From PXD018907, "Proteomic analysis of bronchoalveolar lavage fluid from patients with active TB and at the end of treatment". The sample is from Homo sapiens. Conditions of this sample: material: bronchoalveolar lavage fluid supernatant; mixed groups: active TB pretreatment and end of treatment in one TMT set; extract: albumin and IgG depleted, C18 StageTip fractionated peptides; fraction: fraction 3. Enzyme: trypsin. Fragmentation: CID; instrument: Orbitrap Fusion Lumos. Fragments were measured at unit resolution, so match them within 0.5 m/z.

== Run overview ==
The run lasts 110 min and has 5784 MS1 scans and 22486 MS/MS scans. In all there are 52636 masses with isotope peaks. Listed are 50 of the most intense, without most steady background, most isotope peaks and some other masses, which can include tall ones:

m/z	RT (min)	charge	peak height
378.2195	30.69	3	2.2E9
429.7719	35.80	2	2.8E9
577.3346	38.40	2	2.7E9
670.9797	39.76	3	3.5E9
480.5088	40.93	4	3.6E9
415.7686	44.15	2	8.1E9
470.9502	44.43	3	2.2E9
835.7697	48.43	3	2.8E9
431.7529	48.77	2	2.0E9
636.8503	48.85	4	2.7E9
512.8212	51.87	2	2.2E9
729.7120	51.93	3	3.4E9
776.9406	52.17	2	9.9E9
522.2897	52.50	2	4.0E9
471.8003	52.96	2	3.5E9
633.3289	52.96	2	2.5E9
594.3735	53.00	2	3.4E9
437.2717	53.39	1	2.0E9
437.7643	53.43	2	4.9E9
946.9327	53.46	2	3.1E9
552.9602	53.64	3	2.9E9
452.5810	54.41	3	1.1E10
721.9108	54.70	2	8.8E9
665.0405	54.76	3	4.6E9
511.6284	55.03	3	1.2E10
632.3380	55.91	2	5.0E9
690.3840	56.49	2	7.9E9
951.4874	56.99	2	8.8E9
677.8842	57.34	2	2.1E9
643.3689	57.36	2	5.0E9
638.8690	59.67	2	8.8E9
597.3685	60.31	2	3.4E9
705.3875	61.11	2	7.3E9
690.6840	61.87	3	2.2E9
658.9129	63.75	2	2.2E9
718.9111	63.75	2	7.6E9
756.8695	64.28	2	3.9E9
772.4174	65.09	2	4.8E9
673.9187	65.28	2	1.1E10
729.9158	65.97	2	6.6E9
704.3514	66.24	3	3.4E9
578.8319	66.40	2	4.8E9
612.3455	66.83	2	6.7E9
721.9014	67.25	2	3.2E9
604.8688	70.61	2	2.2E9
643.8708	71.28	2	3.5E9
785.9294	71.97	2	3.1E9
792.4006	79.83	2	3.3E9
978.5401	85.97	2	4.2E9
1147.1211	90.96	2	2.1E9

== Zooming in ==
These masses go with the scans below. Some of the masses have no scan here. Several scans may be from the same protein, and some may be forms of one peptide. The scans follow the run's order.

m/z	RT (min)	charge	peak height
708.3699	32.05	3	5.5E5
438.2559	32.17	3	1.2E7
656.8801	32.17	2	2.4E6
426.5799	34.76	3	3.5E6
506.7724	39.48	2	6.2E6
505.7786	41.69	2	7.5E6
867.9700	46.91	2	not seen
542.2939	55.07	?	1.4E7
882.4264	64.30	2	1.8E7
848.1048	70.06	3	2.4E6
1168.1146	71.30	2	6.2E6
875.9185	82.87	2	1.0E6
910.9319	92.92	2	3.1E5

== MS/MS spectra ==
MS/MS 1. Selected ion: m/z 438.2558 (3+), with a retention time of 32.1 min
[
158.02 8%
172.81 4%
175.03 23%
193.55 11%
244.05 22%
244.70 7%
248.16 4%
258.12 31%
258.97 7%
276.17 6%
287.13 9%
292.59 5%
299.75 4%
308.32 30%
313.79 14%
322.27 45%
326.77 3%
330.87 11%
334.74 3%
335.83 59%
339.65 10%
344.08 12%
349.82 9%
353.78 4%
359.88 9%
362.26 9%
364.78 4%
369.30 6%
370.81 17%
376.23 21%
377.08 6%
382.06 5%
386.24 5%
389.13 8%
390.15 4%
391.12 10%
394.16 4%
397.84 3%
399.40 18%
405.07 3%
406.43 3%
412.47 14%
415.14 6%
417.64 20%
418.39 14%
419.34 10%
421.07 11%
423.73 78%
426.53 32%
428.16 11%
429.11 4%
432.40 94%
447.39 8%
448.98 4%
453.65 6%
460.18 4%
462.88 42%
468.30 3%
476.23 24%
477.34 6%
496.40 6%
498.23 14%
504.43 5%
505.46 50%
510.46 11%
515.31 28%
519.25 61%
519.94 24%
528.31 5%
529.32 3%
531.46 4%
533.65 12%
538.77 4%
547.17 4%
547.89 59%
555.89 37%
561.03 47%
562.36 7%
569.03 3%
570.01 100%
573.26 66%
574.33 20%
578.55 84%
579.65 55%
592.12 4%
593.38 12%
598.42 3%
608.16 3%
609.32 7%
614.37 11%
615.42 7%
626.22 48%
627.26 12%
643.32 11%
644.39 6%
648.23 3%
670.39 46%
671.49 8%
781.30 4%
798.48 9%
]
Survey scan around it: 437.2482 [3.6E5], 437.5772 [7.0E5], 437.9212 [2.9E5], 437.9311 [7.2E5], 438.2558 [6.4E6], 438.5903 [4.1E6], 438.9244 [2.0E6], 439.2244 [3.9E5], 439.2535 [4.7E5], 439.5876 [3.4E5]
Peak labels: 175.03 -> y1 +R | 276.17 -> y2 +T | 389.13 -> y3 +L | 476.23 -> y4 +S | 573.26 -> y5 +P | 287.13 -> y5 2+ | 670.39 -> y6 +P | 335.83 -> y6 2+ | 798.48 -> y7 +Q | 386.24 -> b1 +(tmt)-R | 193.55 -> b1 2+ | 515.31 -> b2 +E | 643.32 -> b3 +Q | 322.27 -> b3 2+ | 370.81 -> b4 2+ +P | 462.88 -> b6 2+ +PS | 519.25 -> b7 2+ +L | 570.01 -> b8 2+ +T | 158.02 -> y1-NH3 | 498.23 -> b2-NH3 | 258.12 -> b2 2+ or y2-H2O | 432.40 -> precursor-H2O 3+ | 477.34 -> y4 isotope | 574.33 -> y5 isotope | 644.39 -> b3 isotope | 671.49 -> y6 isotope
Hits:
1) (tmt)-REQPPSLTR 0.99
Source protein: Coagulation factor XII (F12, P00748)

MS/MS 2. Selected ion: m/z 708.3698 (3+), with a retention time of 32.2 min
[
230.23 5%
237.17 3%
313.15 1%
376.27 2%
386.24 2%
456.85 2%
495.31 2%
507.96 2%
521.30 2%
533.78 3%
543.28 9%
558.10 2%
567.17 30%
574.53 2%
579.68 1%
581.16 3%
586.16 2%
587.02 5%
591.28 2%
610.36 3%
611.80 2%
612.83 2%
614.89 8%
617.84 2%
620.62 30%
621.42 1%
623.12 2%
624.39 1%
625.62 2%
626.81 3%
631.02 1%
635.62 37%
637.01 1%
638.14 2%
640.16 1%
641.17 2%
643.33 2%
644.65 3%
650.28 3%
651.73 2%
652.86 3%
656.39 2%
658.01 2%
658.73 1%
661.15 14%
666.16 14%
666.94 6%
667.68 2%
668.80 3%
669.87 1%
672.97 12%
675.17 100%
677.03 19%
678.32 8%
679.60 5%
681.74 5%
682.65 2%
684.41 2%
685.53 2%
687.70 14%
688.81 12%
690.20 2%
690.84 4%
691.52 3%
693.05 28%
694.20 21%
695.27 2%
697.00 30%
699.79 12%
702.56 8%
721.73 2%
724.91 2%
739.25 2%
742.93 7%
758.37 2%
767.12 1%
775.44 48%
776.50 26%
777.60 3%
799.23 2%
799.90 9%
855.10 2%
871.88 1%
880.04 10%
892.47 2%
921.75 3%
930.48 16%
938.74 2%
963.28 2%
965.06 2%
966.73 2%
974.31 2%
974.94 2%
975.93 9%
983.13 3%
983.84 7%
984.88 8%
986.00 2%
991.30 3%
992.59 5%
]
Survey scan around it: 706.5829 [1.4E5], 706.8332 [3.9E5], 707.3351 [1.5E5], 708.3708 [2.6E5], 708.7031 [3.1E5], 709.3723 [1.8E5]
Peak labels: 591.28 -> y3 +NTK(tmt) | 678.32 -> y4 +S | 775.44 -> y5 +P | 567.17 -> y6 2+ +K(tmt) | 635.62 -> y7 2+ +H | 693.05 -> y8 2+ +D | 799.90 -> y10 2+ +NV | 930.48 -> y12 2+ +TC(cam) | 620.62 -> y12 3+ | 739.25 -> b6 | 991.30 -> b8 +DH | 675.17 -> b9 2+ +K(tmt) | 237.17 -> a2 | 776.50 -> y5 isotope
Hits:
1) TYTC(cam)NVDHK(tmt)PSNTK(tmt) 0.99
Source protein: Immunoglobulin heavy constant gamma 4 (IGHG4, P01861) (or a close relative)

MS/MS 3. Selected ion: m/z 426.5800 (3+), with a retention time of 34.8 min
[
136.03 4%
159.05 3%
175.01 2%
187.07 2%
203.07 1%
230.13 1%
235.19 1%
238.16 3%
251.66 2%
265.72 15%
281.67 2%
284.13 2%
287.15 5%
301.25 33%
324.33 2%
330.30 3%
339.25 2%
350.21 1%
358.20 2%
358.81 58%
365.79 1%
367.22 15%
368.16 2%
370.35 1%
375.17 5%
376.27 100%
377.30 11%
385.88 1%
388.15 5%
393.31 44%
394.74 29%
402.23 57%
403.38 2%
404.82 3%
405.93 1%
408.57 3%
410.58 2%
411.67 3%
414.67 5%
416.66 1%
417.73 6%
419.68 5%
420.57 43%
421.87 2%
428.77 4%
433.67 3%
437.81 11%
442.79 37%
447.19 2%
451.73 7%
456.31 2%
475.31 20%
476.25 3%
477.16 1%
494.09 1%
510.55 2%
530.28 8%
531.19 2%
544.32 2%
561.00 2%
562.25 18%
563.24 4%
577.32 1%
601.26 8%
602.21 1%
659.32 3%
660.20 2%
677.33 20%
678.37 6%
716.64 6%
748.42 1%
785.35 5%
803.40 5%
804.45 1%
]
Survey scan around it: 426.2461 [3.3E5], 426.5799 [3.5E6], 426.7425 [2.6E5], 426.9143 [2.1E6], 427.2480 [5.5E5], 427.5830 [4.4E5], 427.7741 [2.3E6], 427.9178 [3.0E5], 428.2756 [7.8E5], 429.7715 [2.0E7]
Peak labels: 376.27 -> y1 +K(tmt) | 475.31 -> y2 +V | 238.16 -> y2 2+ | 562.25 -> y3 +S | 677.33 -> y4 +D | 367.22 -> b1 +(tmt)-H | 530.28 -> b2 +Y | 265.72 -> b2 2+ | 601.26 -> b3 +A | 301.25 -> b3 2+ | 358.81 -> b4 2+ +D | 803.40 -> b5 +S | 402.23 -> b5 2+ | 451.73 -> b6 2+ +V | 358.20 -> y1-H2O | 659.32 -> y4-H2O | 785.35 -> b5-H2O | 393.31 -> b5-H2O 2+ | 442.79 -> b6-H2O 2+ | 420.57 -> precursor-H2O 3+ | 136.03 -> immonium Y | 368.16 -> b1 isotope | 377.30 -> y1 isotope | 476.25 -> y2 isotope | 531.19 -> b2 isotope | 563.24 -> y3 isotope | 602.21 -> b3 isotope | 660.20 -> y4-H2O isotope | 678.37 -> y4 isotope | 804.45 -> b5 isotope
Hits:
1) (tmt)-HYADSVK(tmt) 0.99
Source protein: Probable non-functional immunoglobulin heavy variable 3-35 (IGHV3-35, A0A0C4DH35)

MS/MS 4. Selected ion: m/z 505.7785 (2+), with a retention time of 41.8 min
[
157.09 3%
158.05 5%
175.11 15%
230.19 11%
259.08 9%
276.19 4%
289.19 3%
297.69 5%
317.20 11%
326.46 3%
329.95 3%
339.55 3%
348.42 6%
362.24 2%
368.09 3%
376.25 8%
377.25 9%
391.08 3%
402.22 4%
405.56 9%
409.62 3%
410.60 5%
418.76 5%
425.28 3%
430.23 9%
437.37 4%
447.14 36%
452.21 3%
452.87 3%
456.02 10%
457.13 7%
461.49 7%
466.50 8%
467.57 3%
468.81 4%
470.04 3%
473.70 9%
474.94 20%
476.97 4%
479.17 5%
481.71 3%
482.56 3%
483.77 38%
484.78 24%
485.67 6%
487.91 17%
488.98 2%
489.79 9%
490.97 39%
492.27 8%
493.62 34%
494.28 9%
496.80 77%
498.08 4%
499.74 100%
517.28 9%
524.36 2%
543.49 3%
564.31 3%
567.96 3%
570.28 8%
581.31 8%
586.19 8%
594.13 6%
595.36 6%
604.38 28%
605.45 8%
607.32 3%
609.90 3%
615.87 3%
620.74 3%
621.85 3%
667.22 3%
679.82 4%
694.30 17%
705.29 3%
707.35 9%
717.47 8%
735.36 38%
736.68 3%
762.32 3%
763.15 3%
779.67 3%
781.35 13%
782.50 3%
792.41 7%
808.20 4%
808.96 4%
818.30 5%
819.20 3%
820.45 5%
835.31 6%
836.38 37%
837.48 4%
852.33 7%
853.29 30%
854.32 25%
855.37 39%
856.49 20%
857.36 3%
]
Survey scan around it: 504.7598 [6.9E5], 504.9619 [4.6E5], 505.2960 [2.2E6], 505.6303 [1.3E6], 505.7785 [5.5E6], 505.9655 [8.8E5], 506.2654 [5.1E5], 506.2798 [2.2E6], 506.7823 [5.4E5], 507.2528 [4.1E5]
Peak labels: 175.11 -> y1 +R | 276.19 -> y2 +T | 494.28 -> y4 +SM | 581.31 -> y5 +S | 694.30 -> y6 +L | 317.20 -> b1 +(tmt)-S | 430.23 -> b2 +L | 517.28 -> b3 +S | 604.38 -> b4 +S | 735.36 -> b5 +M | 836.38 -> b6 +T | 157.09 -> y1-H2O | 158.05 -> y1-NH3 | 259.08 -> y2-NH3 | 289.19 -> a1 | 707.35 -> a5 | 496.80 -> precursor-H2O 2+ | 605.45 -> b4 isotope | 837.48 -> b6 isotope
Hits:
1) (tmt)-SLSSMTR 0.95
Source protein: Coagulation factor XII (F12, P00748)

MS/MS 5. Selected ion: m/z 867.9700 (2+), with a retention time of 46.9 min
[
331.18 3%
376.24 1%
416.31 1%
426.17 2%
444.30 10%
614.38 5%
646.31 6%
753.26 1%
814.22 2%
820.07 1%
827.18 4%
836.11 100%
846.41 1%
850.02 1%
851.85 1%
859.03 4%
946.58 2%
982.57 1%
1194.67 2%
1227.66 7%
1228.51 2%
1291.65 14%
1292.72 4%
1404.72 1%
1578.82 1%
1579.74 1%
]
Peak labels: 376.24 -> y1 +K(tmt) | 1194.67 -> y8 | 1291.65 -> y9 +P | 646.31 -> y9 2+ | 331.18 -> b1 +(tmt)-T | 444.30 -> b2 +L | 982.57 -> b7 | 416.31 -> a2 | 859.03 -> precursor-H2O 2+ | 1292.72 -> y9 isotope
Hits:
1) (tmt)-TLPPSQEEM(ox)TK(tmt) 0.99
Source protein: Immunoglobulin heavy constant gamma 4 (IGHG4, P01861)

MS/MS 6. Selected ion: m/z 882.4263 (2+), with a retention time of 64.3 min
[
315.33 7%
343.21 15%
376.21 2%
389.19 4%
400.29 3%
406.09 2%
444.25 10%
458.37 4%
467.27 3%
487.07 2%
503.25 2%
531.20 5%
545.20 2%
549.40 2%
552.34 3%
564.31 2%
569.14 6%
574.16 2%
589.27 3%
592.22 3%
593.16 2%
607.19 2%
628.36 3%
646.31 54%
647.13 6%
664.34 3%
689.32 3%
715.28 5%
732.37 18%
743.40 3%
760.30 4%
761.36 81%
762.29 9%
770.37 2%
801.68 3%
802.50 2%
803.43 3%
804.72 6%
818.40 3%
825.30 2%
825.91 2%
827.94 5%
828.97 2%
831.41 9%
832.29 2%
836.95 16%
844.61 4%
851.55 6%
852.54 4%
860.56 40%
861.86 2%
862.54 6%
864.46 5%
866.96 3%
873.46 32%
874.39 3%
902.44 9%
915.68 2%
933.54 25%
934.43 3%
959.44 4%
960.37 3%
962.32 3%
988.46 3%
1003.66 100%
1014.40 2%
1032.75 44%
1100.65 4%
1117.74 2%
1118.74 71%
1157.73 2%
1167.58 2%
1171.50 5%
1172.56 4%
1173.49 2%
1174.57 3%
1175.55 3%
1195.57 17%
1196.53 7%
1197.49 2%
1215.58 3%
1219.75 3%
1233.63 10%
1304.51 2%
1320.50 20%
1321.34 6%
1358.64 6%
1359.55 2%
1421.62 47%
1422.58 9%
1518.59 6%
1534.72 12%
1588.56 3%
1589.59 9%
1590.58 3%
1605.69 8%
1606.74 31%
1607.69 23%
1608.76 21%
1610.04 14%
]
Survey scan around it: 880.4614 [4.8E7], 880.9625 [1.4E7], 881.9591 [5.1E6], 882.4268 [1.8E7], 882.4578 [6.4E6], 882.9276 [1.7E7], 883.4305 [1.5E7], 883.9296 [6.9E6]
Peak labels: 406.09 -> y3 +C(cam)AR | 569.14 -> y4 +Y | 732.37 -> y5 +Y | 831.41 -> y6 +V | 902.44 -> y7 +A | 1118.74 -> y9 +ES | 1233.63 -> y10 +D | 1320.50 -> y11 +S | 1421.62 -> y12 +T | 343.21 -> b1 +(tmt)-L | 444.25 -> b2 +T | 531.20 -> b3 +S | 646.31 -> b4 +D | 862.54 -> b6 +ES | 933.54 -> b7 +A | 1032.75 -> b8 +V | 1195.57 -> b9 +Y | 1358.64 -> b10 +Y | 1518.59 -> b11 +C(cam) | 1589.59 -> b12 +A | 389.19 -> y3-NH3 | 552.34 -> y4-NH3 | 715.28 -> y5-NH3 | 1215.58 -> y10-H2O | 628.36 -> b4-H2O | 1014.40 -> b8-H2O | 315.33 -> a1 | 503.25 -> a3 | 873.46 -> precursor-H2O 2+ | 647.13 -> b4 isotope | 832.29 -> y6 isotope | 934.43 -> b7 isotope | 1196.53 -> b9 isotope | 1321.34 -> y11 isotope | 1359.55 -> b10 isotope | 1422.58 -> y12 isotope | 1590.58 -> b12 isotope
Hits:
1) (tmt)-LTSDESAVYYC(cam)AR 0.70
2) something else 0.30

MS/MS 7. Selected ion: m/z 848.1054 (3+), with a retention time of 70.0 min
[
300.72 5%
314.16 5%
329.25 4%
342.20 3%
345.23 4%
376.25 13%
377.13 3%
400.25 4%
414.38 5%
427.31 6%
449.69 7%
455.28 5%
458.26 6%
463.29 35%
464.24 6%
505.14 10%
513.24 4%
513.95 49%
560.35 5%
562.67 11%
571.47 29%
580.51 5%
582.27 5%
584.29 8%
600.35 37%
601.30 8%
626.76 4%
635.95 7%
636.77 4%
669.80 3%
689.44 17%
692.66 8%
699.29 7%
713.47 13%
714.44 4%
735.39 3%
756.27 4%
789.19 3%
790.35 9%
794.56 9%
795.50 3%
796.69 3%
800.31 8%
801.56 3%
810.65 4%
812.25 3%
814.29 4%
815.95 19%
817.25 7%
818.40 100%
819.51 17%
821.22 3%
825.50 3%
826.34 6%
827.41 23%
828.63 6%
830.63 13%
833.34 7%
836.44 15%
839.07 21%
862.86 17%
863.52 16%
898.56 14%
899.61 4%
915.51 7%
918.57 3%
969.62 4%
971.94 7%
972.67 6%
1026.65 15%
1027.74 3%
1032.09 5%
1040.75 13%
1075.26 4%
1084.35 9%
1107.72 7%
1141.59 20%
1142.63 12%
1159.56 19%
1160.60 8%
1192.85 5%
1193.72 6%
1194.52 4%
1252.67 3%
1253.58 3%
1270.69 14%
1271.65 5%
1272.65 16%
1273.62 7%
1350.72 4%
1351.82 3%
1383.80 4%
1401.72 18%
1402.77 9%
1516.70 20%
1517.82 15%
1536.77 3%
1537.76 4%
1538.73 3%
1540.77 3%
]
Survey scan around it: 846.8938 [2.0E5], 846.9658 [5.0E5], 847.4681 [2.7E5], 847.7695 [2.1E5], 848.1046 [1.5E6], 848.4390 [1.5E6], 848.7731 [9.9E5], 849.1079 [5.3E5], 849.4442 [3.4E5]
Peak labels: 376.25 -> y1 +K(tmt) | 463.29 -> y2 +S | 600.35 -> y3 +H | 300.72 -> y3 2+ | 713.47 -> y4 +L | 827.41 -> y5 +N | 898.56 -> y6 +A | 969.62 -> y7 +A | 1026.65 -> y8 +G | 513.95 -> y8 2+ | 571.47 -> y9 2+ +N(deam) | 1270.69 -> y10 +E | 635.95 -> y10 2+ | 1383.80 -> y11 +I | 862.86 -> y14 2+ +PPF | 1107.72 -> y18 2+ | 329.25 -> b1 +(tmt)-V | 400.25 -> b2 +A | 560.35 -> b3 +C(cam) | 689.44 -> b4 +E | 818.40 -> b5 +E | 1159.56 -> b8 +PPF | 1272.65 -> b9 +I | 1401.72 -> b10 +E | 1516.70 -> b11 +N(deam) | 971.94 -> b16 2+ | 1040.75 -> b17 2+ +H | 1084.35 -> b18 2+ +S | 1252.67 -> y10-H2O | 790.35 -> a5 | 1141.59 -> y9 or b8-H2O | 377.13 -> y1 isotope | 464.24 -> y2 isotope | 601.30 -> y3 isotope | 714.44 -> y4 isotope | 819.51 -> b5 isotope | 899.61 -> y6 isotope | 1027.74 -> y8 isotope | 1160.60 -> b8 isotope | 1271.65 -> y10 isotope | 1273.62 -> b9 isotope | 1402.77 -> b10 isotope | 1517.82 -> b11 isotope
Hits:
1) (tmt)-VAC(cam)EEPPFIEN(deam)GAANLHSK(tmt) 0.99
Source protein: Coagulation factor XIII B chain (F13B, P05160)

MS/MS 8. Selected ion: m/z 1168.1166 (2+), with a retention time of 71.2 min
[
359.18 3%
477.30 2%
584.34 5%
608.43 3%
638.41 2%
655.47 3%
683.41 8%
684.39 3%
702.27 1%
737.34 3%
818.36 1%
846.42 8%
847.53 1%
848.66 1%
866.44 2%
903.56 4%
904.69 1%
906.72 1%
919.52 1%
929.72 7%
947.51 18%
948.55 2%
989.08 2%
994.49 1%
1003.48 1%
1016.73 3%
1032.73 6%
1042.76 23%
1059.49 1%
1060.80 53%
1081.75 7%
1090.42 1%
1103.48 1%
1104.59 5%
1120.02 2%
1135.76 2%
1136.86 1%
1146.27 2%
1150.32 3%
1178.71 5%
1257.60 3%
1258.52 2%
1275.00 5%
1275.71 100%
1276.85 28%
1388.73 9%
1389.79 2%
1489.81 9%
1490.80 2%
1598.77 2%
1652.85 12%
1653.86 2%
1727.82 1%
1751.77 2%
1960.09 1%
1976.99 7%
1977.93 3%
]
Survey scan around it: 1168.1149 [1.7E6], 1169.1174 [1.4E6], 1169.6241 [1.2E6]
Peak labels: 477.30 -> y2 +TK(tmt) | 608.43 -> y3 +M | 737.34 -> y4 +E | 866.44 -> y5 +E | 994.49 -> y6 +Q | 1081.75 -> y7 +S | 1178.71 -> y8 +P | 1275.71 -> y9 +P | 1388.73 -> y10 +L | 1489.81 -> y11 +T | 1652.85 -> y12 +Y | 1976.99 -> y15 +PQV | 989.08 -> y15 2+ | 359.18 -> b1 +(tmt)-E | 584.34 -> b3 +PQ | 683.41 -> b4 +V | 846.42 -> b5 +Y | 947.51 -> b6 +T | 1060.80 -> b7 +L | 1257.60 -> y9-H2O | 1042.76 -> b7-H2O | 655.47 -> a4 | 1032.73 -> a7 | 684.39 -> b4 isotope | 847.53 -> b5 isotope | 948.55 -> b6 isotope | 1258.52 -> y9-H2O isotope | 1276.85 -> y9 isotope | 1389.79 -> y10 isotope | 1490.80 -> y11 isotope | 1653.86 -> y12 isotope | 1977.93 -> y15 isotope
Hits:
1) (tmt)-EPQVYTLPPSQEEMTK(tmt) 0.99
Source protein: Immunoglobulin heavy constant gamma 4 (IGHG4, P01861)

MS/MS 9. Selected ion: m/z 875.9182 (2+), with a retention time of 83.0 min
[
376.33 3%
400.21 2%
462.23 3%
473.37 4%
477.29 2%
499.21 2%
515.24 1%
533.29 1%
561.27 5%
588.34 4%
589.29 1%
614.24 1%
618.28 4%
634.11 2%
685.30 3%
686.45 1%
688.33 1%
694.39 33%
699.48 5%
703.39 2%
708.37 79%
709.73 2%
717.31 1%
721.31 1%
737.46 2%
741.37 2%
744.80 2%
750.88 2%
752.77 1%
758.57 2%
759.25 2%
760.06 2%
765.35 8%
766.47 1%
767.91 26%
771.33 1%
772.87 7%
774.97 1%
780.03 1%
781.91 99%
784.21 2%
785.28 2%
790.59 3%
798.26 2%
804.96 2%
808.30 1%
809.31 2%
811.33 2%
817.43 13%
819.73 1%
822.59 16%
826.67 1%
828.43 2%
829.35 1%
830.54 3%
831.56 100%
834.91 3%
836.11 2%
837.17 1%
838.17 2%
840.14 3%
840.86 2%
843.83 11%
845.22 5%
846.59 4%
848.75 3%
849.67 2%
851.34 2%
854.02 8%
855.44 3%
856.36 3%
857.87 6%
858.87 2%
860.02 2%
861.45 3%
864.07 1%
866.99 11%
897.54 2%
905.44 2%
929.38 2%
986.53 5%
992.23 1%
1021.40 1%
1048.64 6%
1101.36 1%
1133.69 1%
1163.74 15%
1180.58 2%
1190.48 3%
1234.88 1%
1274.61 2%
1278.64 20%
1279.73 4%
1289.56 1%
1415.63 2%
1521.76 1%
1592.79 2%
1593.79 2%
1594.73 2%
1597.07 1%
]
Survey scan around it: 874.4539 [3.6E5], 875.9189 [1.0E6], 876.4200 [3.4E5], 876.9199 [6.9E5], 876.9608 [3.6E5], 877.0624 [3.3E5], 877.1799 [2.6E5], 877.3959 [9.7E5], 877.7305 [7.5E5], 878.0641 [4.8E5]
Peak labels: 473.37 -> y4 | 588.34 -> y5 +D | 929.38 -> y8 +PED | 986.53 -> y9 +G | 1190.48 -> y11 +GF | 462.23 -> b2 +(tmt)-TM | 561.27 -> b3 +V | 618.28 -> b4 +G | 765.35 -> b5 +F | 822.59 -> b6 +G | 1048.64 -> b8 +PE | 1163.74 -> b9 +D | 1278.64 -> b10 +D | 708.37 -> b11 2+ +H | 781.91 -> b12 2+ +F | 831.56 -> b13 2+ +V | 685.30 -> y6-H2O | 737.46 -> a5 | 866.99 -> precursor-H2O 2+ | 589.29 -> y5 isotope | 686.45 -> y6-H2O isotope | 766.47 -> b5 isotope | 1279.73 -> b10 isotope
Hits:
1) (tmt)-TMVGFGPEDDHFVA 0.99
Source protein: Glyoxalase domain-containing protein 4 (GLOD4, Q9HC38)

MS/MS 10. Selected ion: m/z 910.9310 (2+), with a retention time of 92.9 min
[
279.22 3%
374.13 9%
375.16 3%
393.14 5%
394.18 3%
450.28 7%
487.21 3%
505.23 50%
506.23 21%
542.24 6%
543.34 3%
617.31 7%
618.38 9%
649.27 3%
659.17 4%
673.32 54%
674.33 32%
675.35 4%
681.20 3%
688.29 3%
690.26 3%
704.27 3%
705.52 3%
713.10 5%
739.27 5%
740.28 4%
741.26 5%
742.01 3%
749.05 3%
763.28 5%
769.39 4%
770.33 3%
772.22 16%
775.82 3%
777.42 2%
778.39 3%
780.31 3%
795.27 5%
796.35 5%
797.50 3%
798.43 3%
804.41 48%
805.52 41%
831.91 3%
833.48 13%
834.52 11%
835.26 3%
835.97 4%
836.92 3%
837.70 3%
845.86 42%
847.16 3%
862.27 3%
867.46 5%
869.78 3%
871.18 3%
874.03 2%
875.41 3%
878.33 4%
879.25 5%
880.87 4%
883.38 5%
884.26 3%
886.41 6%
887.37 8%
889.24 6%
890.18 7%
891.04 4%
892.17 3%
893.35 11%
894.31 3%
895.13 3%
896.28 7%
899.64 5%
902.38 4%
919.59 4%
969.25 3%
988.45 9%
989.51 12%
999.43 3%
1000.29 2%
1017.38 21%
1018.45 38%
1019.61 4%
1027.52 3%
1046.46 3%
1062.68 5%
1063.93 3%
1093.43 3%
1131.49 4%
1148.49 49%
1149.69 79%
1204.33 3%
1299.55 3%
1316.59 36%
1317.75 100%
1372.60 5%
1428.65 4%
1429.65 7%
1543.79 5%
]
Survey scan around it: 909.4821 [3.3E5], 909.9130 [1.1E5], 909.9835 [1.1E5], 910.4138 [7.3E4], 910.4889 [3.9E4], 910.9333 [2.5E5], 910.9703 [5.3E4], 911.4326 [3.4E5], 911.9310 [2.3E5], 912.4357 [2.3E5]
Peak labels: 279.22 -> y2 +FL | 505.23 -> y4 +PE | 673.32 -> y6 +PA | 833.48 -> y7 +C(cam) | 1017.38 -> y9 +PS | 1428.65 -> y13 | 393.14 -> b1 +(tmt)-Y | 450.28 -> b2 +G | 804.41 -> b5 +PPC(cam) | 988.45 -> b7 +PS | 1148.49 -> b8 +C(cam) | 1316.59 -> b10 +PA | 487.21 -> y4-H2O | 999.43 -> y9-H2O | 883.38 -> b6-H2O | 506.23 -> y4 isotope | 884.26 -> b6-H2O isotope | 1000.29 -> y9-H2O isotope
Hits:
1) (tmt)-YGPPC(cam)PSC(cam)PAPEFL 0.99
Source protein: Immunoglobulin heavy constant gamma 4 (IGHG4, P01861)

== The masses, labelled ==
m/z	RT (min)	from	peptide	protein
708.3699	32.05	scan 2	TYTC(cam)NVDHK(tmt)PSNTK(tmt)	IGHG4 (or a close relative)
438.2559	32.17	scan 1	(tmt)-REQPPSLTR	F12
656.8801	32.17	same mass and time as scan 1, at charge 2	(tmt)-REQPPSLTR	F12
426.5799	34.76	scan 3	(tmt)-HYADSVK(tmt)	IGHV3-35
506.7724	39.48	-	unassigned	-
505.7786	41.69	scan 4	(tmt)-SLSSMTR	F12
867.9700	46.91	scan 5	(tmt)-TLPPSQEEM(ox)TK(tmt)	IGHG4
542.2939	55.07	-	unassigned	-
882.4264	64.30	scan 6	(tmt)-LTSDESAVYYC(cam)AR (uncertain)	-
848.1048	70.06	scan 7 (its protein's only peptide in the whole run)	(tmt)-VAC(cam)EEPPFIEN(deam)GAANLHSK(tmt)	F13B (rests on one peptide)
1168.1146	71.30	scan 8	(tmt)-EPQVYTLPPSQEEMTK(tmt)	IGHG4
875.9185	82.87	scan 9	(tmt)-TMVGFGPEDDHFVA	GLOD4
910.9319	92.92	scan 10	(tmt)-YGPPC(cam)PSC(cam)PAPEFL	IGHG4

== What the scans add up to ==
- Scans 1 and 4: 2 peptides of Coagulation factor XII (F12, P00748). These scans cover residues 345-353 and 366-372 of its 615 residues.
- Scans 2, 5, 8 and 10: 4 peptides of Immunoglobulin heavy constant gamma 4 (IGHG4, P01861). These scans cover residues 80-93, 102-115 and 225-240 of its 396 residues. 1 of the peptides could also come from a close relative.